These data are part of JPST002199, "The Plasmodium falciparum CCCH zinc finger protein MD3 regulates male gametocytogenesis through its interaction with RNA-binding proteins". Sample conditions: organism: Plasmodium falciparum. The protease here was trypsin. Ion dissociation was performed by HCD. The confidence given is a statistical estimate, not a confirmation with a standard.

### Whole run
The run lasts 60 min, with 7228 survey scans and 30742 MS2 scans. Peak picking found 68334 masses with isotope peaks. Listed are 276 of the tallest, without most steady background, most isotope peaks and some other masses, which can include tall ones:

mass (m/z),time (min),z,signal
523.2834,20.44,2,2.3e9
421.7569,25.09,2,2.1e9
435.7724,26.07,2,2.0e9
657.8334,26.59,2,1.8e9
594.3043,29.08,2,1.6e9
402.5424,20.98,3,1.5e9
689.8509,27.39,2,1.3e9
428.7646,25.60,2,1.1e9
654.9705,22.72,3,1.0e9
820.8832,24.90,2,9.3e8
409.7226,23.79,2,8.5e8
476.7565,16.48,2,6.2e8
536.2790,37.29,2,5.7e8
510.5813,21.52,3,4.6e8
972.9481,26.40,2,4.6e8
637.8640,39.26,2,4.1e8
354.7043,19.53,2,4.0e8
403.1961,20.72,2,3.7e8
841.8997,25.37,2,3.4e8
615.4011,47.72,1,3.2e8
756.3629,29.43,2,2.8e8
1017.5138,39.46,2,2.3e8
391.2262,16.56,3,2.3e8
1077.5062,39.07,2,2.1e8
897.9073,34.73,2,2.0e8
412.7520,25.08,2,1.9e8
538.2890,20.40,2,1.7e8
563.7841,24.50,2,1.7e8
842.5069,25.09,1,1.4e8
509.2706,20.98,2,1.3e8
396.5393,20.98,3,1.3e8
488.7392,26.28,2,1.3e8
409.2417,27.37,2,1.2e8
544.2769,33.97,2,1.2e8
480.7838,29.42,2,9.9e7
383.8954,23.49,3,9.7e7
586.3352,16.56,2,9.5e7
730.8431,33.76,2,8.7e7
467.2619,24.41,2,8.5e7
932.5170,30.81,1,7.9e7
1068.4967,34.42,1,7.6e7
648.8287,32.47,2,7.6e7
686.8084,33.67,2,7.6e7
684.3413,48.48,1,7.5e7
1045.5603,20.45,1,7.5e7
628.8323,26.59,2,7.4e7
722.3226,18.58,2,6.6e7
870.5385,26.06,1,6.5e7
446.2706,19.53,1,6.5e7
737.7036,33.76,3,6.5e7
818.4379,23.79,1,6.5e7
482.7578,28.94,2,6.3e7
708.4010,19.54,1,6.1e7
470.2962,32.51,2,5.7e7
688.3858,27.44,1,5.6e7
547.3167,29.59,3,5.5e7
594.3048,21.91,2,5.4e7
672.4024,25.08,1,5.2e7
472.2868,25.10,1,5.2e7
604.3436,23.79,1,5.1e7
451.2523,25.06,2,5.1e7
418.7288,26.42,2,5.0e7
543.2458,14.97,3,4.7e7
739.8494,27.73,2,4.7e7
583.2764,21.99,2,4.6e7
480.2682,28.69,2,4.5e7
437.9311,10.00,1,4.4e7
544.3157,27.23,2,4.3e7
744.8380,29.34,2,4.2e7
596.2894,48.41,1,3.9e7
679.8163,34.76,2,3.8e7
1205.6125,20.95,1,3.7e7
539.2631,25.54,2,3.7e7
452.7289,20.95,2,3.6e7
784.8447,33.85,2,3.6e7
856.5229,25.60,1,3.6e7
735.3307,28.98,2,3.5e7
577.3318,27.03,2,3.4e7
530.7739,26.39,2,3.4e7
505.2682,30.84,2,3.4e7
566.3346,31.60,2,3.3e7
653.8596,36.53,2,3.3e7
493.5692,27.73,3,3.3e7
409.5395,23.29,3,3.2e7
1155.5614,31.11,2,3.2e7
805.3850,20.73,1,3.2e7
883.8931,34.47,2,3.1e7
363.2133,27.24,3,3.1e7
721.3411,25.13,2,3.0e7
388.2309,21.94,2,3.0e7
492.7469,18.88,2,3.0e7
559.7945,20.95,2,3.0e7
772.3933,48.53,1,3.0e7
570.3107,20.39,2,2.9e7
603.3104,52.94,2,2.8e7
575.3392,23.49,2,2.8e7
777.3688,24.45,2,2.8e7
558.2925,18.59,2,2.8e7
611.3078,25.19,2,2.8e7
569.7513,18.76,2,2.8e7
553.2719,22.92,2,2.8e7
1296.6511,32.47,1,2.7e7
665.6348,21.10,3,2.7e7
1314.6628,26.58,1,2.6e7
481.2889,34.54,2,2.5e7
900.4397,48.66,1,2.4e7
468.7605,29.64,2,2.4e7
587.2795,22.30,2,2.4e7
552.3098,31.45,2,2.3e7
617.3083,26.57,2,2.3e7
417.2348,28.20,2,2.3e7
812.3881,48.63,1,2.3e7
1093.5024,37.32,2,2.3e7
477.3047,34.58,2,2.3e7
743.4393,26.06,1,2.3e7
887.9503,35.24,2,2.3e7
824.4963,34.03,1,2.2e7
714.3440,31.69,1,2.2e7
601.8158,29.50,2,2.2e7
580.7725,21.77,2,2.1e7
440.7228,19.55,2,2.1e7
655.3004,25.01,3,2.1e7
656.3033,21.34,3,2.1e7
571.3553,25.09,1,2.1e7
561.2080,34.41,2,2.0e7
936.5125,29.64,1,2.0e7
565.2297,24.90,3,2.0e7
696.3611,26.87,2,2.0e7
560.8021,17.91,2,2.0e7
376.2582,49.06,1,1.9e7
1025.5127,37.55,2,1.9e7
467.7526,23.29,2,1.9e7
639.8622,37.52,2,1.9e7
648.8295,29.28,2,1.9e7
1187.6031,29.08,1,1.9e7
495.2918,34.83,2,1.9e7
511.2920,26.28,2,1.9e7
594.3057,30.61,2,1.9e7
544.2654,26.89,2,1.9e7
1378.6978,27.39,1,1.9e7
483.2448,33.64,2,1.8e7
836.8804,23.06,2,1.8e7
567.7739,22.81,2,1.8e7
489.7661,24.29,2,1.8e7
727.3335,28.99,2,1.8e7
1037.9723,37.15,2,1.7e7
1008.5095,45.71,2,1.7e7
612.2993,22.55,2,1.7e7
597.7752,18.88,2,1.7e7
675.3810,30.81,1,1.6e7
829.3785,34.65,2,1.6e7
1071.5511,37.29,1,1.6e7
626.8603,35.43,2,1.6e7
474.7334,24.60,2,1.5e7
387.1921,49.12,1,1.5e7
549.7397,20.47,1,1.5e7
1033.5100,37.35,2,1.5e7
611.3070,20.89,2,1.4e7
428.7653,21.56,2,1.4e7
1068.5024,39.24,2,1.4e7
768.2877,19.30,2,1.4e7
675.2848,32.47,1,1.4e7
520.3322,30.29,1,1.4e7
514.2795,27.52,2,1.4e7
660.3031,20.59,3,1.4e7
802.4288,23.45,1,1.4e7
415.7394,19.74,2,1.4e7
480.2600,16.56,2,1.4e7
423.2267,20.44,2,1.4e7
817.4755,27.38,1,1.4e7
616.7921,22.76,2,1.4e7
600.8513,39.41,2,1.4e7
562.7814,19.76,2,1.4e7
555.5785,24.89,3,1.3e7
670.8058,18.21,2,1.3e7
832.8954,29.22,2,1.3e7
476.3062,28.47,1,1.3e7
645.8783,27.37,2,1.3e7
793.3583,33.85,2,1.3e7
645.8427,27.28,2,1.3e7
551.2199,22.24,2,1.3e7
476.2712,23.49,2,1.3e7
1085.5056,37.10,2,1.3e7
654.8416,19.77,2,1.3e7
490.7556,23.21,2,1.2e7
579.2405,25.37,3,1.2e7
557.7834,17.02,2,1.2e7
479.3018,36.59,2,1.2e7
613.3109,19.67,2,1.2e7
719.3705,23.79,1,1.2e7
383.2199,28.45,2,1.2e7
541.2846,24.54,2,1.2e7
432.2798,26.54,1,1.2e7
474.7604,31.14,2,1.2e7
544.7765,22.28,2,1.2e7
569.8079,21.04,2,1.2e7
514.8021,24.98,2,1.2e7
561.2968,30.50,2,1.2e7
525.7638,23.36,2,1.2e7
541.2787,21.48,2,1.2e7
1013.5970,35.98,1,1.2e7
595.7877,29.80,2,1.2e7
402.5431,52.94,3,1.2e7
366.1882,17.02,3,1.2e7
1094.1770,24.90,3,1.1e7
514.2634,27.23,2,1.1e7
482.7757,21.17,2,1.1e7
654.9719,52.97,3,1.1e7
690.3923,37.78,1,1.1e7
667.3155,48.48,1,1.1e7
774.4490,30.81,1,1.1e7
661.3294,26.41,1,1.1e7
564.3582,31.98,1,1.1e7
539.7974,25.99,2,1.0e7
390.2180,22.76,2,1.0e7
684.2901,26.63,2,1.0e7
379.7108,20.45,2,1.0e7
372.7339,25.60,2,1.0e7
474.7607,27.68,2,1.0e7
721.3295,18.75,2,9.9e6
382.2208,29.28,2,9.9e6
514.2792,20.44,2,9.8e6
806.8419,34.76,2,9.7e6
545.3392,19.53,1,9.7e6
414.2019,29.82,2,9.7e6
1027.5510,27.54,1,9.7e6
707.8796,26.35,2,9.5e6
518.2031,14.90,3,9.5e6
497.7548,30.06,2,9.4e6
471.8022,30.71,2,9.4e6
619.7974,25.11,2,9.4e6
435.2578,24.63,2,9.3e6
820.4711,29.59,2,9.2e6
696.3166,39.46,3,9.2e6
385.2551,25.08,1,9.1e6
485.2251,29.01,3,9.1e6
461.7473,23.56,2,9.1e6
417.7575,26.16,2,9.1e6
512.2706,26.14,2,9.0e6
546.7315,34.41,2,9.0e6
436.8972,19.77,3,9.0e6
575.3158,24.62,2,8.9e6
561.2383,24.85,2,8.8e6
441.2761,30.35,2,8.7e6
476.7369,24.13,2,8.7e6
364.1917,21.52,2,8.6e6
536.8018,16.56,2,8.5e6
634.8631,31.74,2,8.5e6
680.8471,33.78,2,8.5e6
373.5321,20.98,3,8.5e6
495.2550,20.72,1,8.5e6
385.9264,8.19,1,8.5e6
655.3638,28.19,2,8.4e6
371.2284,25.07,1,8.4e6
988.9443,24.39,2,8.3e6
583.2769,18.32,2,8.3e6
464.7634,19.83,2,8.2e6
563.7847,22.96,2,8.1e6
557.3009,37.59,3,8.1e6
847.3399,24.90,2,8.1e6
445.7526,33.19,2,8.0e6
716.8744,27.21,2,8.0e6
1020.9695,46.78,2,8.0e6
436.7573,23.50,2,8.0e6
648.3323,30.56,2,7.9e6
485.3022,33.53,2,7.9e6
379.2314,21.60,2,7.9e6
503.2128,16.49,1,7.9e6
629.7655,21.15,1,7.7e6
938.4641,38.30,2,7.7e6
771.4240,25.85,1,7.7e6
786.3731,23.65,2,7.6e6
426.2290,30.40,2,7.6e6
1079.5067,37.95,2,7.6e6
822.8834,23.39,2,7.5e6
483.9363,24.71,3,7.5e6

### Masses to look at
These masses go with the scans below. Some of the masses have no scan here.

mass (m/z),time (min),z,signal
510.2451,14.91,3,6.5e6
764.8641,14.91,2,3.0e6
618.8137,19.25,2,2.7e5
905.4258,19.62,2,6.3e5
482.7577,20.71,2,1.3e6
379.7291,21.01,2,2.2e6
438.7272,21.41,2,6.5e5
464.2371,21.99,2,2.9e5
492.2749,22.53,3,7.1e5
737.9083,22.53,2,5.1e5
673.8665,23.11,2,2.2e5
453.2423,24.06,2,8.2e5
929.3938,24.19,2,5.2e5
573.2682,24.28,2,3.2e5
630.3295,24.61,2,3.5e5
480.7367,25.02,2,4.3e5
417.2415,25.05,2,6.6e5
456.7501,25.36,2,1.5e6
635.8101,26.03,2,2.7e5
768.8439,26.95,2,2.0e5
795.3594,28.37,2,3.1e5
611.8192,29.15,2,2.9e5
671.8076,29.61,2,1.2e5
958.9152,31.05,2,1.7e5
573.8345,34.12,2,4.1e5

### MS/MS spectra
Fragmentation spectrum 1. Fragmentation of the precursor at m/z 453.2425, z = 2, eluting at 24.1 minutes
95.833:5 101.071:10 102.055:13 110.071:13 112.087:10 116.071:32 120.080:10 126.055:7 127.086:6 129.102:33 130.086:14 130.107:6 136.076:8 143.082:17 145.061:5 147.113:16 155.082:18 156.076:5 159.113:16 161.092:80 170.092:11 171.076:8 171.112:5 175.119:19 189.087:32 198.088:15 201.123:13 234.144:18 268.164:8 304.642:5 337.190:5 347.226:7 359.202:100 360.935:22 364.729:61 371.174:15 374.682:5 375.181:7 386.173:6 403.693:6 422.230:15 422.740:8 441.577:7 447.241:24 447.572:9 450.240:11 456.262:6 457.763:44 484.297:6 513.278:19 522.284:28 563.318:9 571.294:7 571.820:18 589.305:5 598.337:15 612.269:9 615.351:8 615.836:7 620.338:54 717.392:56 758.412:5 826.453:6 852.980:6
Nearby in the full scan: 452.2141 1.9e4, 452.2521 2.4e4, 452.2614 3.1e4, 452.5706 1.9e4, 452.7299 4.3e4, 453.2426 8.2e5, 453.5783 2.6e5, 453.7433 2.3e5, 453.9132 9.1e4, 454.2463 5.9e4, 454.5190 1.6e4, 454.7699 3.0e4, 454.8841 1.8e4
Peak identities:
m/z 129.102: y1-H2O+
m/z 130.086: y1-NH3+
m/z 130.107: y1-H2O+ M+1
m/z 147.113: y1+
m/z 161.092: a2+
m/z 171.076: b2-H2O+
m/z 189.087: b2+
m/z 234.144: y2+
m/z 268.164: internal-PGL
m/z 347.226: y3+
m/z 359.202: y7++
m/z 371.174: internal-PGLC
m/z 450.240: y4+
m/z 563.318: y5+
m/z 571.294: internal-PGLCLS
m/z 620.338: y6+
m/z 717.392: y7+
ID: TSPGLCLSK (confident)

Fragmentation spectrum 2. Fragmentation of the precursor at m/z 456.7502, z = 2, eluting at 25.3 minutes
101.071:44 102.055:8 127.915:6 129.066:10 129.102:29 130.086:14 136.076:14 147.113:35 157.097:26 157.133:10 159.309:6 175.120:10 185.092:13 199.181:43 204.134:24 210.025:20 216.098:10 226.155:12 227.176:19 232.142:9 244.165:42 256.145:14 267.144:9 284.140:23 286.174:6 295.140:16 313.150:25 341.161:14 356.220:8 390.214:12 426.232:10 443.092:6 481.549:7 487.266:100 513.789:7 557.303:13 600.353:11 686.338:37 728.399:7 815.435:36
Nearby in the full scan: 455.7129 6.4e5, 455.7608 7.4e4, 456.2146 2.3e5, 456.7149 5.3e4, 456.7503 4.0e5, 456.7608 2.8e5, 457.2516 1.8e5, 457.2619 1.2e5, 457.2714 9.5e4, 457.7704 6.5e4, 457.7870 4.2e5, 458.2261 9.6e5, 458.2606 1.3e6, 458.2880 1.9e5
Peak identities:
m/z 101.071: Q immonium
m/z 129.102: y1-H2O+
m/z 130.086: y1-NH3+
m/z 147.113: y1+
m/z 157.097: a2+
m/z 185.092: b2+
m/z 204.134: y2+
m/z 216.098: internal-SQ
m/z 256.145: internal-PW-CO
m/z 284.140: internal-PW
m/z 295.140: b3-H2O+
m/z 313.150: b3+
m/z 341.161: internal-PWG
m/z 390.214: y3+
m/z 426.232: b4+
m/z 487.266: y4+
m/z 600.353: y5+
m/z 728.399: y6+
m/z 815.435: y7+
ID: PSQIPWGK (confident)

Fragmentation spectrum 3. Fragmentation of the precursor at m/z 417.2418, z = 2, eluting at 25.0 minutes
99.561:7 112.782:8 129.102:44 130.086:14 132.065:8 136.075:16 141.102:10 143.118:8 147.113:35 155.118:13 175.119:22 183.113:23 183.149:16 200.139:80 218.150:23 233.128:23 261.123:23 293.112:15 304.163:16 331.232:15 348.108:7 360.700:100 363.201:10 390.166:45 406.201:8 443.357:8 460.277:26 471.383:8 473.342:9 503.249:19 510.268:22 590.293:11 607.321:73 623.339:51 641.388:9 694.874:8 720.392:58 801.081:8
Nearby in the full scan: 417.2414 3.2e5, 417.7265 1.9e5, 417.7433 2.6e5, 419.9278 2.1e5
Peak identities:
m/z 129.102: y1-H2O+
m/z 130.086: y1-NH3+
m/z 136.075: Y immonium
m/z 147.113: y1+
m/z 183.149: a2+
m/z 200.139: y2-H2O+
m/z 218.150: y2+
m/z 233.128: internal-PY-CO
m/z 261.123: internal-PY
m/z 293.112: internal-YE
m/z 331.232: y3+
m/z 360.700: y6++
m/z 390.166: internal-PYE
m/z 460.277: y4+
m/z 503.249: b4+
m/z 623.339: y5+
m/z 720.392: y6+
ID: LPYEIAK (confident)

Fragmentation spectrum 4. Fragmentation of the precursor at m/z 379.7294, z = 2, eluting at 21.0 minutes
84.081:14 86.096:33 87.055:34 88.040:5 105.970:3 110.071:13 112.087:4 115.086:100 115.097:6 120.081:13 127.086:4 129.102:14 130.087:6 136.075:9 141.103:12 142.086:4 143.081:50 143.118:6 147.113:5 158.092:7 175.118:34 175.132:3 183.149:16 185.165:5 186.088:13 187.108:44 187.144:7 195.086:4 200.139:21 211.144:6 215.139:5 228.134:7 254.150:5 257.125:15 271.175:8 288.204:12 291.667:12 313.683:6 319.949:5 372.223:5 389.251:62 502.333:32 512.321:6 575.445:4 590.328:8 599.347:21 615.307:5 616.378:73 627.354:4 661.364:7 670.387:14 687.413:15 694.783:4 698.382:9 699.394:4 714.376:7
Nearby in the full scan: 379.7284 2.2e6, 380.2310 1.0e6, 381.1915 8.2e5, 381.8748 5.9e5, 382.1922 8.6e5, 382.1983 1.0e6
Peak identities:
m/z 86.096: L/I immonium
m/z 87.055: N immonium
m/z 112.087: R-NH3 immonium
m/z 115.086: a2+
m/z 143.081: b2+
m/z 158.092: y1-NH3+
m/z 175.118: y1+
m/z 186.088: internal-AN
m/z 187.144: internal-IT-CO
m/z 200.139: internal-NI-CO
m/z 215.139: internal-IT
m/z 228.134: internal-NI
m/z 257.125: b3+
m/z 271.175: y2-NH3+
m/z 288.204: y2+
m/z 372.223: y3-NH3+
m/z 389.251: y3+
m/z 502.333: y4+
m/z 599.347: y5-NH3+
m/z 616.378: y5+
m/z 670.387: y6-NH3+
m/z 687.413: y6+
ID: AANITLR (confident)

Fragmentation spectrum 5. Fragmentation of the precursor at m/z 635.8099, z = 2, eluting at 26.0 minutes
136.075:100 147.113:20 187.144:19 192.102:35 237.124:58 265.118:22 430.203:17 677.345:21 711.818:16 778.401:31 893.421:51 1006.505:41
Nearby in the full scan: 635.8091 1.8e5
Peak identities:
m/z 136.075: Y immonium
m/z 147.113: y1+
m/z 237.124: a2+
m/z 265.118: b2+
m/z 677.345: y6+
m/z 778.401: y7+
m/z 893.421: y8+
m/z 1006.505: y9+
ID: YTIDTSDLTNK (confident)

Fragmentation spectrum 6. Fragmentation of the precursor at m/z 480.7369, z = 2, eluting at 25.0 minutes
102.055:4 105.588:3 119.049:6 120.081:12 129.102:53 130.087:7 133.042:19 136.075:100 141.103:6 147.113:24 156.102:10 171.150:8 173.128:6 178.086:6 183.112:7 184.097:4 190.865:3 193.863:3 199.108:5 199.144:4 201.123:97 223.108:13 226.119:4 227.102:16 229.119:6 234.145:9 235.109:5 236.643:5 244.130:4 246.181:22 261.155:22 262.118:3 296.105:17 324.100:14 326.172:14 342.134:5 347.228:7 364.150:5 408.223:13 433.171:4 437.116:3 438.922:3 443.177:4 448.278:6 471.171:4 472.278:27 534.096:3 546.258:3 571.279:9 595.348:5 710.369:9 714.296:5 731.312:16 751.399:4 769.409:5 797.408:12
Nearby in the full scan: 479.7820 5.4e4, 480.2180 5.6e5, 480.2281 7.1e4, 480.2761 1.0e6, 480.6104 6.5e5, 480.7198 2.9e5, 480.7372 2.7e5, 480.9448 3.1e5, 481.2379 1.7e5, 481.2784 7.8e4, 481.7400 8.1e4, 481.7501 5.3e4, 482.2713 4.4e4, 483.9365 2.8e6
Peak identities:
m/z 120.081: F immonium
m/z 129.102: y1-H2O+
m/z 130.087: y1-NH3+
m/z 136.075: Y immonium
m/z 147.113: y1+
m/z 223.108: a2+
m/z 234.145: y2+
m/z 347.228: y3+
m/z 364.150: internal-DFT
m/z 448.278: y4+
m/z 595.348: y5+
m/z 710.369: y6+
m/z 797.408: y7+
ID: YSDFTLSK (confident)

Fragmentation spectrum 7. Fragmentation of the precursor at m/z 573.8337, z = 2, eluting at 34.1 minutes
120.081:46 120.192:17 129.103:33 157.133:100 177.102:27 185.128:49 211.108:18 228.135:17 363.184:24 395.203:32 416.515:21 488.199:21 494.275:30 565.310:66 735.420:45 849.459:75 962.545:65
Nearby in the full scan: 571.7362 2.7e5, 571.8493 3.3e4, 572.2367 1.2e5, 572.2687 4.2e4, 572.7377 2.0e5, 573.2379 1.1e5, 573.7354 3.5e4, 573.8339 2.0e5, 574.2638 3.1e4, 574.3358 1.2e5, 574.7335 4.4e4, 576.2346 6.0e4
Peak identities:
m/z 157.133: a2+
m/z 185.128: b2+
m/z 228.135: internal-LN
m/z 395.203: y3+
m/z 494.275: y4+
m/z 565.310: y5+
m/z 735.420: y7+
m/z 849.459: y8+
m/z 962.545: y9+
ID: AILNGLAVGYR (confident)

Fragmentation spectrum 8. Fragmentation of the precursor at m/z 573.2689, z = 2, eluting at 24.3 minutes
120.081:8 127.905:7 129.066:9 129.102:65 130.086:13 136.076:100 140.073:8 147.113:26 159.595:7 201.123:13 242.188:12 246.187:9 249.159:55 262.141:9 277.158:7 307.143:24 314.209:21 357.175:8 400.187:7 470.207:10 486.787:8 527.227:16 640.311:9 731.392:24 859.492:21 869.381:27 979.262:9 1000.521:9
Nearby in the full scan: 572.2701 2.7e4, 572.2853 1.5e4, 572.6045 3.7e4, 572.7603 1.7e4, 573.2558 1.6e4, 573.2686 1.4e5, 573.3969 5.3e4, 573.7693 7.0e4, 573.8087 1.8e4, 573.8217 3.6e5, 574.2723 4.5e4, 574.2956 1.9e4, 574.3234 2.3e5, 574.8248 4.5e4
Peak identities:
m/z 129.102: y1-H2O+
m/z 130.086: y1-NH3+
m/z 136.076: Y immonium
m/z 147.113: y1+
m/z 249.159: a2+
m/z 277.158: b2+
m/z 307.143: y2+
m/z 470.207: y3+
m/z 527.227: y4+
m/z 640.311: y5+
m/z 869.381: y7+
ID: YIDNLGYC(cam)K (confident)

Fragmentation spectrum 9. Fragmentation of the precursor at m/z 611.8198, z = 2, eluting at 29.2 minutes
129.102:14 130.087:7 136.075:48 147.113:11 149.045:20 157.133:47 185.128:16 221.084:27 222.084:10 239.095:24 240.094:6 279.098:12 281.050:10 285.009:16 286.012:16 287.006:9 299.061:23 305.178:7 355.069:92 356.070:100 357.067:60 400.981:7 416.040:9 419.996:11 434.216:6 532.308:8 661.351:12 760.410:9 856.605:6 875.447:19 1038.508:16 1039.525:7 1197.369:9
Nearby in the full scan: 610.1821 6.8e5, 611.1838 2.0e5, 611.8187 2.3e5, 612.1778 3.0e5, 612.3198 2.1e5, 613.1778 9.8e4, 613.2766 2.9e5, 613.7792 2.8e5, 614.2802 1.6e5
Peak identities:
m/z 129.102: y1-H2O+
m/z 130.087: y1-NH3+
m/z 136.075: Y immonium
m/z 147.113: y1+
m/z 157.133: a2+
m/z 185.128: b2+
m/z 305.178: y3+
m/z 532.308: y5+
m/z 661.351: y6+
m/z 875.447: y8+
m/z 1038.508: y9+
ID: ALYDVENLSAK (confident)

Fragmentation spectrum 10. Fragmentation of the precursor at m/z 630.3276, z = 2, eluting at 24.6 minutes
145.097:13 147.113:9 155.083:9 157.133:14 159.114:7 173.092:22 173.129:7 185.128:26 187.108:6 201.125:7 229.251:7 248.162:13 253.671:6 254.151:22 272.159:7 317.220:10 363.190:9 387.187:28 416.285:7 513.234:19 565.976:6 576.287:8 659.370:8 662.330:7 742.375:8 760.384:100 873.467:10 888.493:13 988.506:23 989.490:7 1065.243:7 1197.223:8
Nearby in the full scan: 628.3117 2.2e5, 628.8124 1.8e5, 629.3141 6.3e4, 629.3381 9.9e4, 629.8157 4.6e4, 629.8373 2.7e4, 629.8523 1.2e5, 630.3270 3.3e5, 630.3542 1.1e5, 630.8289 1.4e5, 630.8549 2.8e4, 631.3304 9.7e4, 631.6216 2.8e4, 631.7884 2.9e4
Peak identities:
m/z 145.097: a2+
m/z 147.113: y1+
m/z 155.083: b2-H2O+
m/z 173.092: b2+
m/z 173.129: internal-TV-CO
m/z 201.125: internal-TV
m/z 248.162: y2+
m/z 254.151: b3-H2O+
m/z 272.159: b3+
m/z 363.190: y3+
m/z 387.187: b4+
m/z 513.234: internal-PSNVD
m/z 742.375: y7-H2O+
m/z 760.384: y7+
m/z 873.467: y8+
m/z 988.506: y9+
ID: ATVDIPSNVDTK (confident)

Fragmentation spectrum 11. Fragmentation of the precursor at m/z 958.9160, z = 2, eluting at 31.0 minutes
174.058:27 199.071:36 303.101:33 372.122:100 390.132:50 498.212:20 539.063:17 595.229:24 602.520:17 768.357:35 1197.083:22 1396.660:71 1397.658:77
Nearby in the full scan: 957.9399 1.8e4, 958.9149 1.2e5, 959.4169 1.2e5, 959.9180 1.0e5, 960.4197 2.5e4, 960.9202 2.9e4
Peak identities:
m/z 174.058: b1+
m/z 303.101: b2+
m/z 372.122: b3-H2O+
m/z 390.132: b3+
m/z 768.357: y6+
m/z 1396.660: y12+
m/z 1397.658: y12+ M+1
ID: (ac)-MESMPSETTINSEQYK (probable)

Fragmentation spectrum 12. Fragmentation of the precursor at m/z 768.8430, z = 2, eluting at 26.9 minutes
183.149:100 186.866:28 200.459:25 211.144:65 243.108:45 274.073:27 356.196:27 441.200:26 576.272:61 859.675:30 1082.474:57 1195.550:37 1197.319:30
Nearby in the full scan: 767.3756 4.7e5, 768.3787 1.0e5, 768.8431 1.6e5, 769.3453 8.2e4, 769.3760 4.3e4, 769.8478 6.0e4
Peak identities:
m/z 441.200: internal-PIDD
m/z 576.272: y5+
m/z 1082.474: y9+
m/z 1195.550: y10+
ID: DEPIDDYINNNSK (probable)

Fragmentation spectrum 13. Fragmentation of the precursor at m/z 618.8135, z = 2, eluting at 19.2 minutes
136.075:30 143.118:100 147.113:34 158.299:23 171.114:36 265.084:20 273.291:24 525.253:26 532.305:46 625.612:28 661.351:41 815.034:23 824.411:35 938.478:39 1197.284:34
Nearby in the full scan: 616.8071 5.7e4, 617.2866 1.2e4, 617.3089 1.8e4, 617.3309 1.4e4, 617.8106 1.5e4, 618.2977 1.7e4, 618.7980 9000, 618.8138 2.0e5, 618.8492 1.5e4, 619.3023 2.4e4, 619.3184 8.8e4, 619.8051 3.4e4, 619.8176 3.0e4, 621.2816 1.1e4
Peak identities:
m/z 136.075: Y immonium
m/z 143.118: a2+
m/z 147.113: y1+
m/z 171.114: b2+
m/z 525.253: y9-NH3++
m/z 532.305: y5+
m/z 661.351: y6+
m/z 824.411: y7+
ID: AVQNYELQGSK (confident)

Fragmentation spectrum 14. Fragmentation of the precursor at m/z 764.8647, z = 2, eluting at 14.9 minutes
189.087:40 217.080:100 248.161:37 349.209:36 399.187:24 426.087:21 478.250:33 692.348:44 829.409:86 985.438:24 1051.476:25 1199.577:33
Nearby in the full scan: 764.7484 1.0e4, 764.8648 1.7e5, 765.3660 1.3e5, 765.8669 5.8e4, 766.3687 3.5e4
Peak identities:
m/z 189.087: a2+
m/z 217.080: b2+
m/z 248.161: y2+
m/z 349.209: y3+
m/z 478.250: y4+
m/z 692.348: y6+
m/z 829.409: y7+
m/z 1051.476: b9+
m/z 1199.577: y10+
ID: SELNQQHDVETTK (confident)

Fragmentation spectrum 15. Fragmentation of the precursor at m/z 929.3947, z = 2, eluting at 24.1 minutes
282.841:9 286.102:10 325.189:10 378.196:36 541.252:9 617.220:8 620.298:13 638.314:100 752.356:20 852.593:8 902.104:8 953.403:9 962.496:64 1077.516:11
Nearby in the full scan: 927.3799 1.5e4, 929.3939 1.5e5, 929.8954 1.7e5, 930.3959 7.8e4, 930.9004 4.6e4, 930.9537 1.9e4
Peak identities:
m/z 286.102: b3-H2O+
m/z 378.196: y4+
m/z 541.252: y5+
m/z 620.298: y6-H2O+
m/z 638.314: y6+
m/z 752.356: y7+
m/z 962.496: y9+
m/z 1077.516: y10+
ID: DTSTNDM(ox)DPLNPYGSSK (probable)

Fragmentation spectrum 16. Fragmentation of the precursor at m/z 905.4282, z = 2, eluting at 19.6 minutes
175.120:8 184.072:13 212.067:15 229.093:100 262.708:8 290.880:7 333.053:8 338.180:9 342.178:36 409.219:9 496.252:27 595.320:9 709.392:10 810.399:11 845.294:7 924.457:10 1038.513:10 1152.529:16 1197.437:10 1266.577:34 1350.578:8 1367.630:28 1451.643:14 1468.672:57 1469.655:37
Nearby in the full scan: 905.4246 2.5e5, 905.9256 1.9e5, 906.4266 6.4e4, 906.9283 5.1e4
Peak identities:
m/z 175.120: y1+
m/z 212.067: b2-NH3+
m/z 229.093: b2+
m/z 338.180: y2+
m/z 342.178: b3+
m/z 409.219: y3+
m/z 496.252: y4+
m/z 595.320: y5+
m/z 810.399: y7+
m/z 924.457: y8+
m/z 1038.513: y9+
m/z 1152.529: y10+
m/z 1266.577: y11+
m/z 1350.578: y12-NH3+
m/z 1367.630: y12+
m/z 1451.643: y13-NH3+
m/z 1468.672: y13+
ID: NNITTNNNNTNVSAYR (confident)

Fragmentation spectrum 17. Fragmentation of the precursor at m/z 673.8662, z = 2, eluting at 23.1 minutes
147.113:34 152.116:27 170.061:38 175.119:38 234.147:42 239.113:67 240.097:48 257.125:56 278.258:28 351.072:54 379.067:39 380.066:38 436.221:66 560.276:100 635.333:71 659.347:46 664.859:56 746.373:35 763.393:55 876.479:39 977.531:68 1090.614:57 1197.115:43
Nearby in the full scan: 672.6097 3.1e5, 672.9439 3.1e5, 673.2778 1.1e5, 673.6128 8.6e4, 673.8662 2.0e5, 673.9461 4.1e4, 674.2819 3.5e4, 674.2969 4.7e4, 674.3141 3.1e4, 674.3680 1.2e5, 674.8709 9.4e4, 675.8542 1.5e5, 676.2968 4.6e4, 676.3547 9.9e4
Peak identities:
m/z 147.113: y1+
m/z 234.147: y2+
m/z 239.113: b2-H2O+
m/z 240.097: b2-NH3+
m/z 257.125: b2+
m/z 635.333: y7+
m/z 664.859: p-H2O++
m/z 746.373: y8-NH3+
m/z 763.393: y8+
m/z 876.479: y9+
m/z 977.531: y10+
m/z 1090.614: y11+
ID: QQITIQSSGGLSK (confident)

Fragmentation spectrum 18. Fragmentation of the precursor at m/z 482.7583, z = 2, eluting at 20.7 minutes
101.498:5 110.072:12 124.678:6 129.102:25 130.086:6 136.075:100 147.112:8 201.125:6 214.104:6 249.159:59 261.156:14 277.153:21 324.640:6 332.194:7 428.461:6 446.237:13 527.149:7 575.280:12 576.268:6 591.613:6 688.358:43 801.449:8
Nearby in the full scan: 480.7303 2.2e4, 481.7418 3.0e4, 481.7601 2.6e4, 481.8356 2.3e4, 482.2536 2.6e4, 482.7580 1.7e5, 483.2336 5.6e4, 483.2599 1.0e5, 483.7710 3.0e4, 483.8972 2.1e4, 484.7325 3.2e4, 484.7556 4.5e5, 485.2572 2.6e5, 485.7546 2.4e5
Peak identities:
m/z 129.102: y1-H2O+
m/z 130.086: y1-NH3+
m/z 136.075: Y immonium
m/z 147.112: y1+
m/z 249.159: a2+
m/z 261.156: y2+
m/z 277.153: b2+
m/z 332.194: y3+
m/z 446.237: y4+
m/z 575.280: y5+
m/z 688.358: y6+
m/z 801.449: y7+
ID: YLIENANK (confident)

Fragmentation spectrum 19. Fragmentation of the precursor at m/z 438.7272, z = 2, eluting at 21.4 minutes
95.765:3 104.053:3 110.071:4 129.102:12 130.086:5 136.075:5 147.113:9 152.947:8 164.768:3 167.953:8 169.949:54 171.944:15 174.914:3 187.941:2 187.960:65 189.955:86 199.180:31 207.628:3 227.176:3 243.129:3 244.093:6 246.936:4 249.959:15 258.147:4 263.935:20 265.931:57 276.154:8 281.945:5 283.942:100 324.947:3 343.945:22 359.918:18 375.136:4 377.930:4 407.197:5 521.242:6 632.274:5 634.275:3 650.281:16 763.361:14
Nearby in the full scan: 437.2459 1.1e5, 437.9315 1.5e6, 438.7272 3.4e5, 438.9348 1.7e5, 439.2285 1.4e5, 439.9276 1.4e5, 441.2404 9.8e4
Peak identities:
m/z 104.053: M immonium
m/z 129.102: y1-H2O+
m/z 130.086: y1-NH3+
m/z 147.113: y1+
m/z 199.180: a2+
m/z 227.176: b2+
m/z 258.147: y2-H2O+
m/z 276.154: y2+
m/z 407.197: y3+
m/z 521.242: y4+
m/z 632.274: y5-H2O+
m/z 650.281: y5+
m/z 763.361: y6+
ID: LLENMEK (confident)

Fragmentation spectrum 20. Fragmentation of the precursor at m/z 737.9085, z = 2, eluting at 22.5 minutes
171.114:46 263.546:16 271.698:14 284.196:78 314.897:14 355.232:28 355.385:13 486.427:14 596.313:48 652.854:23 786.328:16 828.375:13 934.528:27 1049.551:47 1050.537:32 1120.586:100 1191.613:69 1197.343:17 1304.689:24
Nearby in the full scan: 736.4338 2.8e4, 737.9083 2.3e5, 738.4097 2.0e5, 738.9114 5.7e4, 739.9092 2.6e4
Peak identities:
m/z 171.114: b2+
m/z 284.196: b3+
m/z 355.232: b4+
m/z 596.313: y11++
m/z 652.854: y12++
m/z 934.528: y8+
m/z 1049.551: y9+
m/z 1120.586: y10+
m/z 1191.613: y11+
m/z 1304.689: y12+
ID: GILAADESTQTIKK (probable)

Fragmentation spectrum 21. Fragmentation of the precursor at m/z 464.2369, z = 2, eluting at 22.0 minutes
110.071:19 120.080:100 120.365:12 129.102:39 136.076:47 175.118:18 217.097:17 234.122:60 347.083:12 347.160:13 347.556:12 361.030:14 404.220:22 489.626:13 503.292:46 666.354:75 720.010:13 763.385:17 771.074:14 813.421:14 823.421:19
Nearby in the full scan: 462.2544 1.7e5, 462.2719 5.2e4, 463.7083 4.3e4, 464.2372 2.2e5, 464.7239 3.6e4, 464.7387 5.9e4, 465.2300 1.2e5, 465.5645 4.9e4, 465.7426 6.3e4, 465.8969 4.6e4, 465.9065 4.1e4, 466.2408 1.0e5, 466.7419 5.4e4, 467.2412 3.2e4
Peak identities:
m/z 120.080: F immonium
m/z 136.076: Y immonium
m/z 175.118: y1+
m/z 234.122: a2+
m/z 404.220: y3+
m/z 503.292: y4+
m/z 666.354: y5+
m/z 813.421: y6+
ID: NFYVQTR (confident)

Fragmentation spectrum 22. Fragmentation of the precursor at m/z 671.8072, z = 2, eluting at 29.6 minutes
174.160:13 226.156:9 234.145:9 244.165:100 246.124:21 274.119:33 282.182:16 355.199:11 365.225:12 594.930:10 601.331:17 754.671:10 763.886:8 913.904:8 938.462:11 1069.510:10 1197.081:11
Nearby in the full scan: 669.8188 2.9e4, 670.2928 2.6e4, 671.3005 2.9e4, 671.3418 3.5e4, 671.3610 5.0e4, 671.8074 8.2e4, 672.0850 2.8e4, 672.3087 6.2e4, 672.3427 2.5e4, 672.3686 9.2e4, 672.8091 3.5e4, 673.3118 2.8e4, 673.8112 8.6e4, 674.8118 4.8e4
Peak identities:
m/z 234.145: y2+
m/z 246.124: a2+
m/z 274.119: b2+
m/z 938.462: y8+
m/z 1069.510: y9+
ID: SWMAQYNDLSK (probable)

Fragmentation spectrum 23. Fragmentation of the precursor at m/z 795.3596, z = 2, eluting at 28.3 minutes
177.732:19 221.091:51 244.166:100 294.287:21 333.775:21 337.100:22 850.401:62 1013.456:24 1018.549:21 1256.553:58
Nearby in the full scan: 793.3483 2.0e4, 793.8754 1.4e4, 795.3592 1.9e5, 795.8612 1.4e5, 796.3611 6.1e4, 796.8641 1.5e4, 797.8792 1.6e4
Peak identities:
m/z 221.091: b2+
m/z 244.166: y2+
m/z 850.401: y7+
m/z 1013.456: y8+
m/z 1256.553: y10+
ID: YGIENYDDVNYPK (probable)

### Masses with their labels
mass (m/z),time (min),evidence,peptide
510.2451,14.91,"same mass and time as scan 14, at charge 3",SELNQQHDVETTK
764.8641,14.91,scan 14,SELNQQHDVETTK
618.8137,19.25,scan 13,AVQNYELQGSK
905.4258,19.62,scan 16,NNITTNNNNTNVSAYR
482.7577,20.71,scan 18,YLIENANK
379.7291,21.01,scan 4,AANITLR
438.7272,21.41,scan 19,LLENMEK
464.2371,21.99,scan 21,NFYVQTR
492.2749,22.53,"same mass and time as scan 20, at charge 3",GILAADESTQTIKK
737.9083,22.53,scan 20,GILAADESTQTIKK
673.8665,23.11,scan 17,QQITIQSSGGLSK
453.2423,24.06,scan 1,TSPGLCLSK
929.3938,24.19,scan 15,DTSTNDM(ox)DPLNPYGSSK
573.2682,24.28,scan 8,YIDNLGYC(cam)K
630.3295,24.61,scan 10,ATVDIPSNVDTK
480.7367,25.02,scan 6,YSDFTLSK
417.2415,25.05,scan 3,LPYEIAK
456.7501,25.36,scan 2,PSQIPWGK
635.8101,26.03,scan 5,YTIDTSDLTNK
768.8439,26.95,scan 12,DEPIDDYINNNSK
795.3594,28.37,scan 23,YGIENYDDVNYPK
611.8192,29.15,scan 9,ALYDVENLSAK
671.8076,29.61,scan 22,SWMAQYNDLSK
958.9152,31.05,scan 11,(ac)-MESMPSETTINSEQYK
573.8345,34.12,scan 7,AILNGLAVGYR